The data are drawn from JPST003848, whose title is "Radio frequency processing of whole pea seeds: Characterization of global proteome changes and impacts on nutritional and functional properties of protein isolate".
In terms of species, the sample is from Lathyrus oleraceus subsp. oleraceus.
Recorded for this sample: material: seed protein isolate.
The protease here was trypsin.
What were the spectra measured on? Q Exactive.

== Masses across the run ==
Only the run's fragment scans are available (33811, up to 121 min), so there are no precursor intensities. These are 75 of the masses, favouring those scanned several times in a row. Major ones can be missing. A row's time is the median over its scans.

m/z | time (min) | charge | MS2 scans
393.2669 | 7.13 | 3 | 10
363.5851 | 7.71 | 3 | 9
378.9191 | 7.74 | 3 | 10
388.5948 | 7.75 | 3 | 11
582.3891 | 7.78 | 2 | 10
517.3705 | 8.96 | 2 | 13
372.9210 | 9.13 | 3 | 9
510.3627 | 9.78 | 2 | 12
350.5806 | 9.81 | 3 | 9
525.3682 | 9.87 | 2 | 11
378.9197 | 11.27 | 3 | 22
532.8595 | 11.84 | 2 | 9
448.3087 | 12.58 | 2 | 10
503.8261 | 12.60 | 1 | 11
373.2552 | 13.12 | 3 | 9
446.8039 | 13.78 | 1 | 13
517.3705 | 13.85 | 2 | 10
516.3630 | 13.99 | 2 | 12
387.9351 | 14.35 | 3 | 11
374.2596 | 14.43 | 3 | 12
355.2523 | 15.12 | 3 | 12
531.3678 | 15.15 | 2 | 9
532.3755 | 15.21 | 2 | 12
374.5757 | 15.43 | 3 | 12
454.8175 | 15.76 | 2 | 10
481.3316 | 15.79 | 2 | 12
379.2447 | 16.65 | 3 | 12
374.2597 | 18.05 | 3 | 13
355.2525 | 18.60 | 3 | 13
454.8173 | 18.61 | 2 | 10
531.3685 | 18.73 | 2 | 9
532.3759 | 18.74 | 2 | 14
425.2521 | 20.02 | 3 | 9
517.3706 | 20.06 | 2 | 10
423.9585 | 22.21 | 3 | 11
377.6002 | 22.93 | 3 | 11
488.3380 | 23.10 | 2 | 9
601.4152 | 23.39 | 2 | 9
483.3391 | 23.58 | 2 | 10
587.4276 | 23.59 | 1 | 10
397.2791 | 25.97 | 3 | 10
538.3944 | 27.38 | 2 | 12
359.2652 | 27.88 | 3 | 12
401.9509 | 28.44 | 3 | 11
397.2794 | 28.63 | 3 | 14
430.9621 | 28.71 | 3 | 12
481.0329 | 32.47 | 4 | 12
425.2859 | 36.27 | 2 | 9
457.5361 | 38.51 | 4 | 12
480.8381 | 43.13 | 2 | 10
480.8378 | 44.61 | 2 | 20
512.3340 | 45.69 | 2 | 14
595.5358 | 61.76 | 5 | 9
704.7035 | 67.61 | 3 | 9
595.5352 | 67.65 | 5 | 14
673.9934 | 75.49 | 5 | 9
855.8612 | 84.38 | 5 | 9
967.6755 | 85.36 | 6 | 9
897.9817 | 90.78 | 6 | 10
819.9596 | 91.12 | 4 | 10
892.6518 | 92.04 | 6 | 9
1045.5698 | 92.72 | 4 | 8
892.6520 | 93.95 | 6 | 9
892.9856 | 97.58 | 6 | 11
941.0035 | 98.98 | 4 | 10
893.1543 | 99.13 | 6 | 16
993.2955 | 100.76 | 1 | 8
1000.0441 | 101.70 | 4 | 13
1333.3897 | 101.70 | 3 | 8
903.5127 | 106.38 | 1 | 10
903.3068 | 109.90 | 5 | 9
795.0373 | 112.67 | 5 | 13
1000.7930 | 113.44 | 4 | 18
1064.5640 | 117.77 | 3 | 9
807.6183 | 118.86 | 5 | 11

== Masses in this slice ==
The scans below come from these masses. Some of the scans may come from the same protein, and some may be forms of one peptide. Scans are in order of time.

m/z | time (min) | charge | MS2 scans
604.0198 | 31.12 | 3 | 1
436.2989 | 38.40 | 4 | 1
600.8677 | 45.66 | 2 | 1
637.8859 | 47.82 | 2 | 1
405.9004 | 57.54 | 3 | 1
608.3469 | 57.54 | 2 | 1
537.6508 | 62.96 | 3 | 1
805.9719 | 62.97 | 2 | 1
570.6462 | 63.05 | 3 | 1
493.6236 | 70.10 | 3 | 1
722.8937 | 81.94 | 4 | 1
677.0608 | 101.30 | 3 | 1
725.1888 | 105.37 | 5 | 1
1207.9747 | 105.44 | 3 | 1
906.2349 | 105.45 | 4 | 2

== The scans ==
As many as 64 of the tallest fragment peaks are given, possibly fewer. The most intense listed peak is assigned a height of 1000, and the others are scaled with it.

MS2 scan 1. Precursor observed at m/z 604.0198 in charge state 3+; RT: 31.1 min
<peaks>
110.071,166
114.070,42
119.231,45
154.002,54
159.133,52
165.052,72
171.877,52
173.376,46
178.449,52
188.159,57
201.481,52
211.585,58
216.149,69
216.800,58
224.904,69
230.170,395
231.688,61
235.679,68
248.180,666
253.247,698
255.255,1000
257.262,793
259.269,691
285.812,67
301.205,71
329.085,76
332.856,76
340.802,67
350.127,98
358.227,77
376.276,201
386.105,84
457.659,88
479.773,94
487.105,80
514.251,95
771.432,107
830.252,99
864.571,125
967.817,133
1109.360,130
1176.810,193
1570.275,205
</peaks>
Annotated peaks: -
Possible identities: unidentified

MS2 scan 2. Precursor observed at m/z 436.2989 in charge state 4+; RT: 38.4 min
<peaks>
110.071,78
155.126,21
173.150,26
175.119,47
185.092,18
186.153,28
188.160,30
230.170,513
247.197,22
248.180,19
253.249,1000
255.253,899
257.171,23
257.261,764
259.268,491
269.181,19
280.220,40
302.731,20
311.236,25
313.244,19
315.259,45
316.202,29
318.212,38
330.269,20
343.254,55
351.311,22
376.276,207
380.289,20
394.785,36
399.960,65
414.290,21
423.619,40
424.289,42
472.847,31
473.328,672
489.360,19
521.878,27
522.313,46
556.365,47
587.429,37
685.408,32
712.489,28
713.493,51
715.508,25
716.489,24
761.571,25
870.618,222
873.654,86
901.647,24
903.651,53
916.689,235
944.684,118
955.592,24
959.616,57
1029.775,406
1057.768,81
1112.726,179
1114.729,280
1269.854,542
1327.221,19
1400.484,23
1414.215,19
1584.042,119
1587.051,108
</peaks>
Annotated peaks:
ion	m/z
y(1) +K[TMT6plex]	376.28
y(2) +P	473.33
y(4) +PD	685.41
b(1) +[TMT6plex]-K[TMT6plex]	587.43
b(2) +K[TMT6plex]	944.68
b(2)²⁺	472.85
b(3) +L	1057.77
b(5) +PD	1269.85
a(2)	916.69
a(3)	1029.78
whole tag	230.17
Possible identities: {"[TMT6plex]-K[TMT6plex]K[TMT6plex]LPDPK[TMT6plex]": "98%"}
Protein: Uncharacterized protein (KIW84_058437, A0A9D4X7D9)

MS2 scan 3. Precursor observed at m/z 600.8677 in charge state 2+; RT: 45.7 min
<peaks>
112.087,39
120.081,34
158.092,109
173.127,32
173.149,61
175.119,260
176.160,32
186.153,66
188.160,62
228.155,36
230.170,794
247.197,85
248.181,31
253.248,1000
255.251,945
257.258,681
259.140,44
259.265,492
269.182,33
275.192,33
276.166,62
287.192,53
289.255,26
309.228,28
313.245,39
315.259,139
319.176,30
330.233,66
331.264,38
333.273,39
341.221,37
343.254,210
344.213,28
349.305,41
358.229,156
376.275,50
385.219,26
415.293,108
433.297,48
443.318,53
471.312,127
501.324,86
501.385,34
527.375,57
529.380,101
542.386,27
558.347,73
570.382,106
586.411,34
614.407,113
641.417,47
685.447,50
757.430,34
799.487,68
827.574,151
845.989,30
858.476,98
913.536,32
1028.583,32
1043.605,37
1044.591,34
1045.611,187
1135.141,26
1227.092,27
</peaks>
Annotated peaks:
ion	m/z
y(1) +R	175.12
y(7)	757.43
y(8) +T	858.48
b(1) +[TMT6plex]-I	343.25
b(3) +TG	501.32
b(4) +L	614.41
b(5) +A	685.45
b(6) +N	799.49
b(7) +N	913.54
y(1)-NH3	158.09
y(3)-NH3	385.22
a(1)	315.26
a(4)	586.41
R-NH3 immonium	112.09
whole tag	230.17
Possible identities: {"[TMT6plex]-ITGLANNIR": "99%"}
Protein: Delta-1-pyrroline-5-carboxylate synthase (KIW84_053650, A0A9D4WVI4)

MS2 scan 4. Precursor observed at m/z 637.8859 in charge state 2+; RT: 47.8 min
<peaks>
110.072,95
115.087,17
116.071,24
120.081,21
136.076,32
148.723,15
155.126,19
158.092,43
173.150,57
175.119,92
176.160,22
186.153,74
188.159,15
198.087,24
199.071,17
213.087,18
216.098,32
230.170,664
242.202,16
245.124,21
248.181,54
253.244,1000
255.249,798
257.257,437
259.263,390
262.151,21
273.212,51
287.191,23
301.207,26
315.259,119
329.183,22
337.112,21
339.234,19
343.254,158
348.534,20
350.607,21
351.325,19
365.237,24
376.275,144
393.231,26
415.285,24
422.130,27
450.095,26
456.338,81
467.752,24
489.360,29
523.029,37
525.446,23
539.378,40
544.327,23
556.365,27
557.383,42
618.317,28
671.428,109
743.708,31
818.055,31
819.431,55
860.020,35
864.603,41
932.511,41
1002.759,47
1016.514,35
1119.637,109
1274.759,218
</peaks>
Annotated peaks:
ion	m/z
y(1) +R	175.12
y(2) +S	262.15
y(7)	819.43
y(8) +I	932.51
b(1) +[TMT6plex]-L	343.25
b(2) +I	456.34
b(3) +T	557.38
b(4) +N	671.43
y(1)-NH3	158.09
y(2)-NH3	245.12
b(3)-H2O	539.38
a(1)	315.26
precursor	1274.76
whole tag	230.17
Possible identities: {"[TMT6plex]-LITNLTQSR": "90%"}
Protein: Clustered mitochondria protein homolog (KIW84_055727, A0A9D4WYM1)

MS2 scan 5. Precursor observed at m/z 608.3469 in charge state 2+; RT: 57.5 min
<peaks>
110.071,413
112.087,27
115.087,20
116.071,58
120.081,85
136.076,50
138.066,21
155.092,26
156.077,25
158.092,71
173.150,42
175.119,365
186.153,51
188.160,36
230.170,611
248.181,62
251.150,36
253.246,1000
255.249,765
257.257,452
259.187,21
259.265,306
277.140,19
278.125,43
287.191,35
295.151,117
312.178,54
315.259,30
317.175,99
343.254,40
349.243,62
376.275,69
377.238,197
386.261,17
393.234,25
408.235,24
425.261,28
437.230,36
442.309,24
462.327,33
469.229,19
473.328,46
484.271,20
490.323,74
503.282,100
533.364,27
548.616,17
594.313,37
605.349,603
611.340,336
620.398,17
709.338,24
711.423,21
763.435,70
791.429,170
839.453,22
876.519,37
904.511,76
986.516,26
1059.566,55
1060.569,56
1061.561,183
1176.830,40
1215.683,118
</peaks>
Annotated peaks:
ion	m/z
y(1) +R	175.12
y(2) +H	312.18
y(3) +L	425.26
y(4) +W	611.34
y(6) +ID	839.45
b(1) +[TMT6plex]-F	377.24
b(2) +I	490.32
b(3) +D	605.35
b(4) +W	791.43
b(5) +L	904.51
y(1)-NH3	158.09
y(2)-NH3	295.15
y(3)-NH3	408.24
y(4)-NH3	594.31
y(5)-NH3	709.34
a(1)	349.24
a(2)	462.33
a(4)	763.44
a(5)	876.52
precursor	1215.68
internal-WLH	437.23
H immonium	110.07
R-NH3 immonium	112.09
F immonium	120.08
whole tag	230.17
Possible identities: {"[TMT6plex]-FIDWLHR": "99%"}
Protein: 4-alpha-glucanotransferase (KIW84_052095, A0A9D5ABI3)

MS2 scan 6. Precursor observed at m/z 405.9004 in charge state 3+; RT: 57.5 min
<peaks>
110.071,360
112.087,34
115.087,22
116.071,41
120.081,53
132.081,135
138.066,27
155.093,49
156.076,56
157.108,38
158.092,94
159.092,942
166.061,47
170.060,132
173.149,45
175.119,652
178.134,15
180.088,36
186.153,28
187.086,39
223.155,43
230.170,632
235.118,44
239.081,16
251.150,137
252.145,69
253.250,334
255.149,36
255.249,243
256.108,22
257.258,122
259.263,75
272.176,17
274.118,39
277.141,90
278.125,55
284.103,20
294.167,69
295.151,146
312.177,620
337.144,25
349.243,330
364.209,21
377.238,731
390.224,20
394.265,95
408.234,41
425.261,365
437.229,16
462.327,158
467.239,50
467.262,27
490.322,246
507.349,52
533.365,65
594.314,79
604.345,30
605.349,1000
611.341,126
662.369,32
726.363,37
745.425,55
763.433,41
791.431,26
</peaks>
Same neutral mass as scan 5, at another charge and at about the same time. The peaks in common include scan 5's b(1), b(2), b(3), b(4), y(1), y(2), y(3) and y(4).
Annotated peaks:
ion	m/z
y(1) +R	175.12
y(2) +H	312.18
y(3) +L	425.26
y(4) +W	611.34
y(5) +D	726.36
b(1) +[TMT6plex]-F	377.24
b(2) +I	490.32
b(3) +D	605.35
b(4) +W	791.43
y(1)-H2O	157.11
y(1)-NH3	158.09
y(2)-H2O	294.17
y(2)-NH3	295.15
y(3)-NH3	408.23
y(4)-NH3	594.31
a(1)	349.24
a(2)	462.33
a(4)	763.43
internal-LH-CO	223.16
internal-LH	251.15
internal-WLH	437.23
H immonium	110.07
R-NH3 immonium	112.09
F immonium	120.08
W immonium	159.09
whole tag	230.17
Possible identities: {"[TMT6plex]-FIDWLHR": "99%"}
Protein: 4-alpha-glucanotransferase (KIW84_052095, A0A9D5ABI3)

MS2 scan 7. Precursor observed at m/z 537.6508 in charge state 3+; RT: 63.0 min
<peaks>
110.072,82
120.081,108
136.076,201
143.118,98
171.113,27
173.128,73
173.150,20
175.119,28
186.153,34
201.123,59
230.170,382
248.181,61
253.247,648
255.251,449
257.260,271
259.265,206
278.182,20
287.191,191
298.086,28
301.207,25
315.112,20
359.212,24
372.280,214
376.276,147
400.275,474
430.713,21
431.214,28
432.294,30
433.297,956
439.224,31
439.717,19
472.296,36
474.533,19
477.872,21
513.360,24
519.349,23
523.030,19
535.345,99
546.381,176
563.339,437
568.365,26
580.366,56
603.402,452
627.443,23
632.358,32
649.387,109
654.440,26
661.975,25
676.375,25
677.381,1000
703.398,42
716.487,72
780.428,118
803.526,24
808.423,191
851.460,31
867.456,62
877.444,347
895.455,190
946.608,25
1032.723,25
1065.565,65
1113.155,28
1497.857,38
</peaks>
Annotated peaks:
ion	m/z
y(1) +K[TMT6plex]	376.28
y(2) +G	433.30
y(3) +I	546.38
y(4) +G	603.40
y(5) +L	716.49
b(1) +[TMT6plex]-G	287.19
b(2) +I	400.28
b(3) +Y	563.34
b(4) +N	677.38
b(5) +M	808.42
b(6) +S	895.46
b(8) +LG	1065.57
b(6)-H2O	877.44
a(2)	372.28
a(3)	535.35
a(4)	649.39
a(5)	780.43
a(6)	867.46
internal-LG-CO	143.12
internal-LG	171.11
internal-SL-CO	173.13
internal-SL	201.12
Y immonium	136.08
whole tag	230.17
Possible identities: {"[TMT6plex]-GIYNMSLGIGK[TMT6plex]": "99%"}
Protein: Uncharacterized protein (KIW84_057173, A0A9D4X2J3)

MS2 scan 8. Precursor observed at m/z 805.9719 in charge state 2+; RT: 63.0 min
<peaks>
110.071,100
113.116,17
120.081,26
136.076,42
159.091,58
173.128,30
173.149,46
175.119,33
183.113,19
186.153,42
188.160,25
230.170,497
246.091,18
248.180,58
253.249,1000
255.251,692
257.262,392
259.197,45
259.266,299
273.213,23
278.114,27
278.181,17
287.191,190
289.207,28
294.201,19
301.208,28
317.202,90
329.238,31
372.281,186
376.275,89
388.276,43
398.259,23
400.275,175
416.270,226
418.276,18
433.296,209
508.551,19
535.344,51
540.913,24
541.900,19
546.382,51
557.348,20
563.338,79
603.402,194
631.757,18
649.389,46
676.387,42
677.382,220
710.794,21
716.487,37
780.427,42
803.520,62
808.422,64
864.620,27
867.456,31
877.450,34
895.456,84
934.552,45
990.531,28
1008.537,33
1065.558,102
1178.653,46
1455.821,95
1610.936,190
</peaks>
Same neutral mass as scan 7, at another charge and at about the same time. Shared peaks include scan 7's b(5), b(6), b(8), y(1), y(2), y(3), y(4) and y(5).
Annotated peaks:
ion	m/z
y(1) +K[TMT6plex]	376.28
y(2) +G	433.30
y(3) +I	546.38
y(4) +G	603.40
y(5) +L	716.49
y(6) +S	803.52
y(7) +M	934.55
b(1) +[TMT6plex]-G	287.19
b(2) +I	400.28
b(3) +Y	563.34
b(4) +N	677.38
b(5) +M	808.42
b(6) +S	895.46
b(7) +L	1008.54
b(8) +G	1065.56
b(9) +I	1178.65
y(2)-NH3	416.27
b(6)-H2O	877.45
b(7)-H2O	990.53
a(1)	259.20
a(2)	372.28
a(3)	535.34
a(4)	649.39
a(5)	780.43
a(6)	867.46
precursor	1610.94
Y immonium	136.08
whole tag	230.17
Possible identities: {"[TMT6plex]-GIYNMSLGIGK[TMT6plex]": "99%"}
Protein: Uncharacterized protein (KIW84_057173, A0A9D4X2J3)

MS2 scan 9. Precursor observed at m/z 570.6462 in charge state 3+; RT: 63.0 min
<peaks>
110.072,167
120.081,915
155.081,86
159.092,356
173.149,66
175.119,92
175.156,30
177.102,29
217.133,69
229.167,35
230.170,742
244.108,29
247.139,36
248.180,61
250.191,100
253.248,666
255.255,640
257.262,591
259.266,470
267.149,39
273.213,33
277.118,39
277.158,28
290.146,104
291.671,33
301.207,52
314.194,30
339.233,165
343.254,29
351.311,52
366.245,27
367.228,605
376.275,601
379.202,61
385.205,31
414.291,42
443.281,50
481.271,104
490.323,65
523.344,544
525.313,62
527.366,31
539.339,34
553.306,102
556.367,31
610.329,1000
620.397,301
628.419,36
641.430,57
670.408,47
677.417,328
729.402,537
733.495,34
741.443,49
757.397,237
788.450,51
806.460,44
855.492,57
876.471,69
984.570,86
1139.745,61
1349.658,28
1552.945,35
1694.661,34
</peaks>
Annotated peaks:
ion	m/z
y(1) +K[TMT6plex]	376.28
y(2) +F	523.34
y(3) +P	620.40
y(4) +G	677.42
y(5) +E	806.46
b(1) +[TMT6plex]-H	367.23
b(2) +W	553.31
b(2)²⁺	277.16
b(3) +G	610.33
b(4) +F	757.40
b(4)²⁺	379.20
y(5)-H2O	788.45
a(1)	339.23
a(2)	525.31
a(4)	729.40
internal-GP	155.08
internal-WG	244.11
internal-FE	277.12
H immonium	110.07
F immonium	120.08
W immonium	159.09
whole tag	230.17
Possible identities: {"[TMT6plex]-HWGFFEGPFK[TMT6plex]": "99%"}
Protein: Pathogen-related protein (KIW84_056647, A0A9D5ALF0)

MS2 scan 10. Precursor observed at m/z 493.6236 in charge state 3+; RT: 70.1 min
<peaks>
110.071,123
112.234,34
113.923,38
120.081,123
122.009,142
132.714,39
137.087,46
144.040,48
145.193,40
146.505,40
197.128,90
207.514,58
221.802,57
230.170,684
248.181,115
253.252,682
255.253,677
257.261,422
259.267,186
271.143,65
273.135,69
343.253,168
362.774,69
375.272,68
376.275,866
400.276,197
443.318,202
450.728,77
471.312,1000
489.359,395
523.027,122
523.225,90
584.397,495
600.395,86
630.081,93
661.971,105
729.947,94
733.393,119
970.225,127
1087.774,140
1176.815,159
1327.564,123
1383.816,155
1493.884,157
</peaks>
Annotated peaks:
ion	m/z
y(1) +K[+229.1629]	376.28
y(2) +I	489.36
b(1) +[+229.1629]-L	343.25
b(2) +G	400.28
b(3) +A	471.31
b(4) +L	584.40
b(5) +C[+45.9877]	733.39
y(3)-NH3	600.40
a(3)	443.32
whole tag	230.17
Possible identities: {"[+229.1629]-LGALC[+45.9877]EQIK[+229.1629]": "90%"}
Protein: Delta-1-pyrroline-5-carboxylate synthase (KIW84_053650, A0A9D4WVI4)

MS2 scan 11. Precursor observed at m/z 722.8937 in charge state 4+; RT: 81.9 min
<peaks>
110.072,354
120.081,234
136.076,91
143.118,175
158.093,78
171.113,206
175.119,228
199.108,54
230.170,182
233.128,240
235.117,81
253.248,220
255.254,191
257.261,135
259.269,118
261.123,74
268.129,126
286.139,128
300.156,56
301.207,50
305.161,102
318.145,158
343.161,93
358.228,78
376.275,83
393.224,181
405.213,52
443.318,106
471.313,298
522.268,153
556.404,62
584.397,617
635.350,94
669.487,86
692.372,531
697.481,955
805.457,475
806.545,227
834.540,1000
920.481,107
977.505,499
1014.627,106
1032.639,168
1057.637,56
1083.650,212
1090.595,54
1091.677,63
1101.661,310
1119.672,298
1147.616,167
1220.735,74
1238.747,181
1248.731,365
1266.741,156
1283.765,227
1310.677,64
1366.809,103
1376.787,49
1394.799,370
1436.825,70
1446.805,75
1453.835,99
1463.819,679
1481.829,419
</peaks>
Annotated peaks:
ion	m/z
y(1) +R	175.12
y(3) +AF	393.22
y(4) +E	522.27
y(5) +I	635.35
y(6) +G	692.37
y(7) +L	805.46
y(8) +D	920.48
y(9) +G	977.51
y(10) +I	1090.60
y(11) +G	1147.62
y(12) +Y	1310.68
b(1) +[TMT6plex]-A	301.21
b(2) +G	358.23
b(3) +I	471.31
b(4) +L	584.40
b(5) +L	697.48
b(6) +H	834.54
b(8) +PT	1032.64
b(9) +S	1119.67
b(10) +F	1266.74
b(11) +Q	1394.80
b(12) +S	1481.83
y(1)-NH3	158.09
y(2)-NH3	305.16
b(8)-H2O	1014.63
b(9)-H2O	1101.66
b(10)-H2O	1248.73
b(11)-H2O	1376.79
b(12)-H2O	1463.82
a(3)	443.32
a(4)	556.40
a(5)	669.49
a(6)	806.55
a(9)	1091.68
a(10)	1238.75
a(11)	1366.81
a(12)	1453.84
internal-GI-CO	143.12
internal-GI	171.11
internal-PT	199.11
internal-PY-CO	233.13
internal-HP	235.12
internal-PY	261.12
internal-PTS-H2O	268.13
internal-PTS	286.14
internal-GIE	300.16
internal-PYG	318.15
internal-GIGD	343.16
H immonium	110.07
F immonium	120.08
Y immonium	136.08
whole tag	230.17
Possible identities: {"[TMT6plex]-AGILLHPTSFQSPYGIGDLGIEAFR": "99%"}
Protein: 4-alpha-glucanotransferase (KIW84_052095, A0A9D5ABI3)

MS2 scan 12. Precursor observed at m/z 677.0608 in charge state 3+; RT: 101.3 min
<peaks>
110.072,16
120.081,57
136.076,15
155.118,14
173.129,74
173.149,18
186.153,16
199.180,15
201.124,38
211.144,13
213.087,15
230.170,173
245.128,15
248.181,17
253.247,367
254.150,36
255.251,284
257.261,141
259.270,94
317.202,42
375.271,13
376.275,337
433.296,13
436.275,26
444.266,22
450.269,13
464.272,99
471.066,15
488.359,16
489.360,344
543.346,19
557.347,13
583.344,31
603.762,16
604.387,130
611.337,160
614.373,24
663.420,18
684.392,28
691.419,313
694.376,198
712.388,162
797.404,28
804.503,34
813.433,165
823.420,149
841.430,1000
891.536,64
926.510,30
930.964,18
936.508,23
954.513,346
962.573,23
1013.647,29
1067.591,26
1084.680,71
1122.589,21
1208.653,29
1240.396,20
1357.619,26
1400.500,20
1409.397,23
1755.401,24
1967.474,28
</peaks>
Annotated peaks:
ion	m/z
y(1) +K[TMT6plex]	376.28
y(2) +I	489.36
y(3) +D	604.39
y(4) +S	691.42
y(5) +I	804.50
y(6) +S	891.54
y(7) +A	962.57
b(1) +[TMT6plex]-S	317.20
b(2) +F	464.27
b(3) +F	611.34
b(4) +T	712.39
b(5) +E	841.43
b(6) +I	954.51
b(7) +I	1067.59
b(4)-H2O	694.38
b(5)-H2O	823.42
b(6)-H2O	936.51
a(2)	436.28
a(3)	583.34
a(4)	684.39
a(5)	813.43
internal-SI-CO	173.13
internal-SI	201.12
F immonium	120.08
whole tag	230.17
Possible identities: {"[TMT6plex]-SFFTEIIASISDIK[TMT6plex]": "99%"}
Protein: Serine/threonine-protein phosphatase 2A 55 kDa regulatory subunit B (KIW84_058097, A0A9D4X315)

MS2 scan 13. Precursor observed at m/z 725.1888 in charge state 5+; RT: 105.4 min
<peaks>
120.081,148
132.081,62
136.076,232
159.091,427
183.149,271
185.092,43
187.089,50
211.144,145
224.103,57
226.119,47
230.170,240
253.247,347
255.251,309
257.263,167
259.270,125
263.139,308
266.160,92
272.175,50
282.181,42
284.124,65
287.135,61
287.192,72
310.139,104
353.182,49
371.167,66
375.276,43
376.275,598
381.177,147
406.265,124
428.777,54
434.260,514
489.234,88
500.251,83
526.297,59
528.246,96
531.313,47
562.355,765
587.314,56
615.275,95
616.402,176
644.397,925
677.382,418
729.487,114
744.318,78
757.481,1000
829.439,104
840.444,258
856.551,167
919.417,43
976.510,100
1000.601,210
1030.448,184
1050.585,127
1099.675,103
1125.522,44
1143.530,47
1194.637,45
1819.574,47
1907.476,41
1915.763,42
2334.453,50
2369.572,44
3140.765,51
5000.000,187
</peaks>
Annotated peaks:
ion	m/z
y(1) +K[TMT6plex]	376.28
y(2) +W	562.36
y(3) +D	677.38
y(4) +Y	840.44
y(6) +PL	1050.59
y(8) +GS	1194.64
b(1) +[TMT6plex]-G	287.19
b(2) +F	434.26
b(3) +P	531.31
b(4) +L	644.40
b(5) +L	757.48
b(6) +V	856.55
b(8) +SG	1000.60
b(9) +V	1099.68
a(2)	406.27
a(4)	616.40
a(5)	729.49
internal-PL-CO	183.15
internal-SP	185.09
internal-PL	211.14
internal-PDA	284.12
internal-TGQ	287.14
internal-PPD	310.14
internal-PPDA	381.18
internal-PLYD	489.23
internal-PPDAF	528.25
internal-PPDAFS	615.28
F immonium	120.08
Y immonium	136.08
W immonium	159.09
whole tag	230.17
Possible identities: {"[TMT6plex]-GFPLLVSGVPPDAFSETGQLWGSPLYDWK[TMT6plex]": "99%"}
Protein: 4-alpha-glucanotransferase (KIW84_052095, A0A9D5ABI3)

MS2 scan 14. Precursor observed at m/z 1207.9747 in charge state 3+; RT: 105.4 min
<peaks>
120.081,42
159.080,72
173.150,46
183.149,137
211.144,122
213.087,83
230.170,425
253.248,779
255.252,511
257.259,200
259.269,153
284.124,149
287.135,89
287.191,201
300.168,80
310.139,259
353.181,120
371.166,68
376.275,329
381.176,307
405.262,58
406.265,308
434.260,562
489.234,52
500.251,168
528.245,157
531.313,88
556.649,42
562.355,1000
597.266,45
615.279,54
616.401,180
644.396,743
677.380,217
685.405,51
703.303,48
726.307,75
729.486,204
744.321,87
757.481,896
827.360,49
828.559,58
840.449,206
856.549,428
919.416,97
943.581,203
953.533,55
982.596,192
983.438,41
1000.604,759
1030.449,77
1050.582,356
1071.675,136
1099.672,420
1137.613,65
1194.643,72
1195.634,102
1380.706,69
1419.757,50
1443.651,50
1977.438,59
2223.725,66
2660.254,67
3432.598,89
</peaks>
The same neutral mass as scan 13, in a different charge state and at about the same time. Shared peaks include that scan's b(8), b(9), y(1), y(2), y(3), y(4), y(6) and y(8).
Annotated peaks:
ion	m/z
y(1) +K[TMT6plex]	376.28
y(2) +W	562.36
y(3) +D	677.38
y(4) +Y	840.45
y(5) +L	953.53
y(6) +P	1050.58
y(7) +S	1137.61
y(8) +G	1194.64
y(9) +W	1380.71
b(1) +[TMT6plex]-G	287.19
b(2) +F	434.26
b(3) +P	531.31
b(4) +L	644.40
b(5) +L	757.48
b(6) +V	856.55
b(7) +S	943.58
b(8) +G	1000.60
b(9) +V	1099.67
b(8)-H2O	982.60
a(2)	406.27
a(4)	616.40
a(5)	729.49
a(6)	828.56
a(9)	1071.68
internal-PL-CO	183.15
internal-PL	211.14
internal-PD	213.09
internal-PDA	284.12
internal-TGQ	287.14
internal-LW	300.17
internal-PPD	310.14
internal-PPDA	381.18
internal-PLYD	489.23
internal-PPDAF	528.25
internal-PPDAFS	615.28
F immonium	120.08
whole tag	230.17
Possible identities: {"[TMT6plex]-GFPLLVSGVPPDAFSETGQLWGSPLYDWK[TMT6plex]": "99%"}
Protein: 4-alpha-glucanotransferase (KIW84_052095, A0A9D5ABI3)

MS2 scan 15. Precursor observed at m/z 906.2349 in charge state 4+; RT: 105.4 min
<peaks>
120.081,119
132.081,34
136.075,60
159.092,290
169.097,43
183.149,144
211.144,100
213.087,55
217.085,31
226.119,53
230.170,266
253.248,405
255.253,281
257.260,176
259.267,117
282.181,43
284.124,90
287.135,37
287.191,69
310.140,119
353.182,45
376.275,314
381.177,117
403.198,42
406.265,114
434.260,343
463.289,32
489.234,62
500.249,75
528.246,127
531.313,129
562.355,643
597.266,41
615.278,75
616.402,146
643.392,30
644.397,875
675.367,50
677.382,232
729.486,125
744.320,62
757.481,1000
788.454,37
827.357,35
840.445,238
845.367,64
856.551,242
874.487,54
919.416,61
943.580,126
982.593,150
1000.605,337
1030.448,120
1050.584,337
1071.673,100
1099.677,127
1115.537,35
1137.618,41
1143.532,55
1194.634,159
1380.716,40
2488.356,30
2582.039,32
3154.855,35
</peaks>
The same neutral mass as scan 13, in a different charge state and at about the same time. Recurring here: scan 13's b(8), b(9), y(1), y(2), y(3), y(4), y(6) and y(8).
Annotated peaks:
ion	m/z
y(1) +K[TMT6plex]	376.28
y(2) +W	562.36
y(3) +D	677.38
y(4) +Y	840.45
y(6) +PL	1050.58
y(7) +S	1137.62
y(8) +G	1194.63
y(9) +W	1380.72
b(1) +[TMT6plex]-G	287.19
b(2) +F	434.26
b(3) +P	531.31
b(4) +L	644.40
b(5) +L	757.48
b(6) +V	856.55
b(7) +S	943.58
b(8) +G	1000.61
b(9) +V	1099.68
b(8)-H2O	982.59
a(2)	406.27
a(4)	616.40
a(5)	729.49
a(9)	1071.67
internal-PL-CO	183.15
internal-PL	211.14
internal-PD	213.09
internal-PDA	284.12
internal-TGQ	287.14
internal-PPD	310.14
internal-PPDA	381.18
internal-PLYD	489.23
internal-PPDAF	528.25
internal-PPDAFS	615.28
F immonium	120.08
Y immonium	136.08
W immonium	159.09
whole tag	230.17
Possible identities: {"[TMT6plex]-GFPLLVSGVPPDAFSETGQLWGSPLYDWK[TMT6plex]": "99%"}
Protein: 4-alpha-glucanotransferase (KIW84_052095, A0A9D5ABI3)

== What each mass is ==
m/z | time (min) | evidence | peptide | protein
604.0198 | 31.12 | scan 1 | not assigned | -
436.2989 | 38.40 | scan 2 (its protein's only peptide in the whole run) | [TMT6plex]-K[TMT6plex]K[TMT6plex]LPDPK[TMT6plex] | Uncharacterized protein (A0A9D4X7D9) (rests on one peptide)
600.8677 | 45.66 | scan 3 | [TMT6plex]-ITGLANNIR | Delta-1-pyrroline-5-carboxylate synthase (A0A9D4WVI4)
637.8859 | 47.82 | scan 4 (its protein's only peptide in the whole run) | [TMT6plex]-LITNLTQSR | Clustered mitochondria protein homolog (A0A9D4WYM1) (rests on one peptide)
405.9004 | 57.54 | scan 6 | [TMT6plex]-FIDWLHR | 4-alpha-glucanotransferase (A0A9D5ABI3)
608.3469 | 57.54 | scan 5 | [TMT6plex]-FIDWLHR | 4-alpha-glucanotransferase (A0A9D5ABI3)
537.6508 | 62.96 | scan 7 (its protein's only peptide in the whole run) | [TMT6plex]-GIYNMSLGIGK[TMT6plex] | Uncharacterized protein (A0A9D4X2J3) (rests on one peptide)
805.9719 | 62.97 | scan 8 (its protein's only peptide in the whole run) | [TMT6plex]-GIYNMSLGIGK[TMT6plex] | Uncharacterized protein (A0A9D4X2J3) (rests on one peptide)
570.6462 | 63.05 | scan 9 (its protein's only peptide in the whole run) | [TMT6plex]-HWGFFEGPFK[TMT6plex] | Pathogen-related protein (A0A9D5ALF0) (rests on one peptide)
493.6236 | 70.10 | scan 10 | [+229.1629]-LGALC[+45.9877]EQIK[+229.1629] | Delta-1-pyrroline-5-carboxylate synthase (A0A9D4WVI4)
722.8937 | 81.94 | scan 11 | [TMT6plex]-AGILLHPTSFQSPYGIGDLGIEAFR | 4-alpha-glucanotransferase (A0A9D5ABI3)
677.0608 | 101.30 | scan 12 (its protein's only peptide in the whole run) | [TMT6plex]-SFFTEIIASISDIK[TMT6plex] | Serine/threonine-protein phosphatase 2A 55 kDa regulatory subunit B (A0A9D4X315) (rests on one peptide)
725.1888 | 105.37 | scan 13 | [TMT6plex]-GFPLLVSGVPPDAFSETGQLWGSPLYDWK[TMT6plex] | 4-alpha-glucanotransferase (A0A9D5ABI3)
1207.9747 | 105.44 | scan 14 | [TMT6plex]-GFPLLVSGVPPDAFSETGQLWGSPLYDWK[TMT6plex] | 4-alpha-glucanotransferase (A0A9D5ABI3)
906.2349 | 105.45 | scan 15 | [TMT6plex]-GFPLLVSGVPPDAFSETGQLWGSPLYDWK[TMT6plex] | 4-alpha-glucanotransferase (A0A9D5ABI3)

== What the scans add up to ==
- Scans 3 and 10: 2 peptides of Delta-1-pyrroline-5-carboxylate synthase (KIW84_053650, A0A9D4WVI4). These scans cover residues 38-46 and 366-374 of its 715 residues.
- Scans 5, 6, 11, 13, 14 and 15: 3 peptides of 4-alpha-glucanotransferase (KIW84_052095, A0A9D5ABI3). These scans cover residues 76-107 and 314-342 of its 572 residues.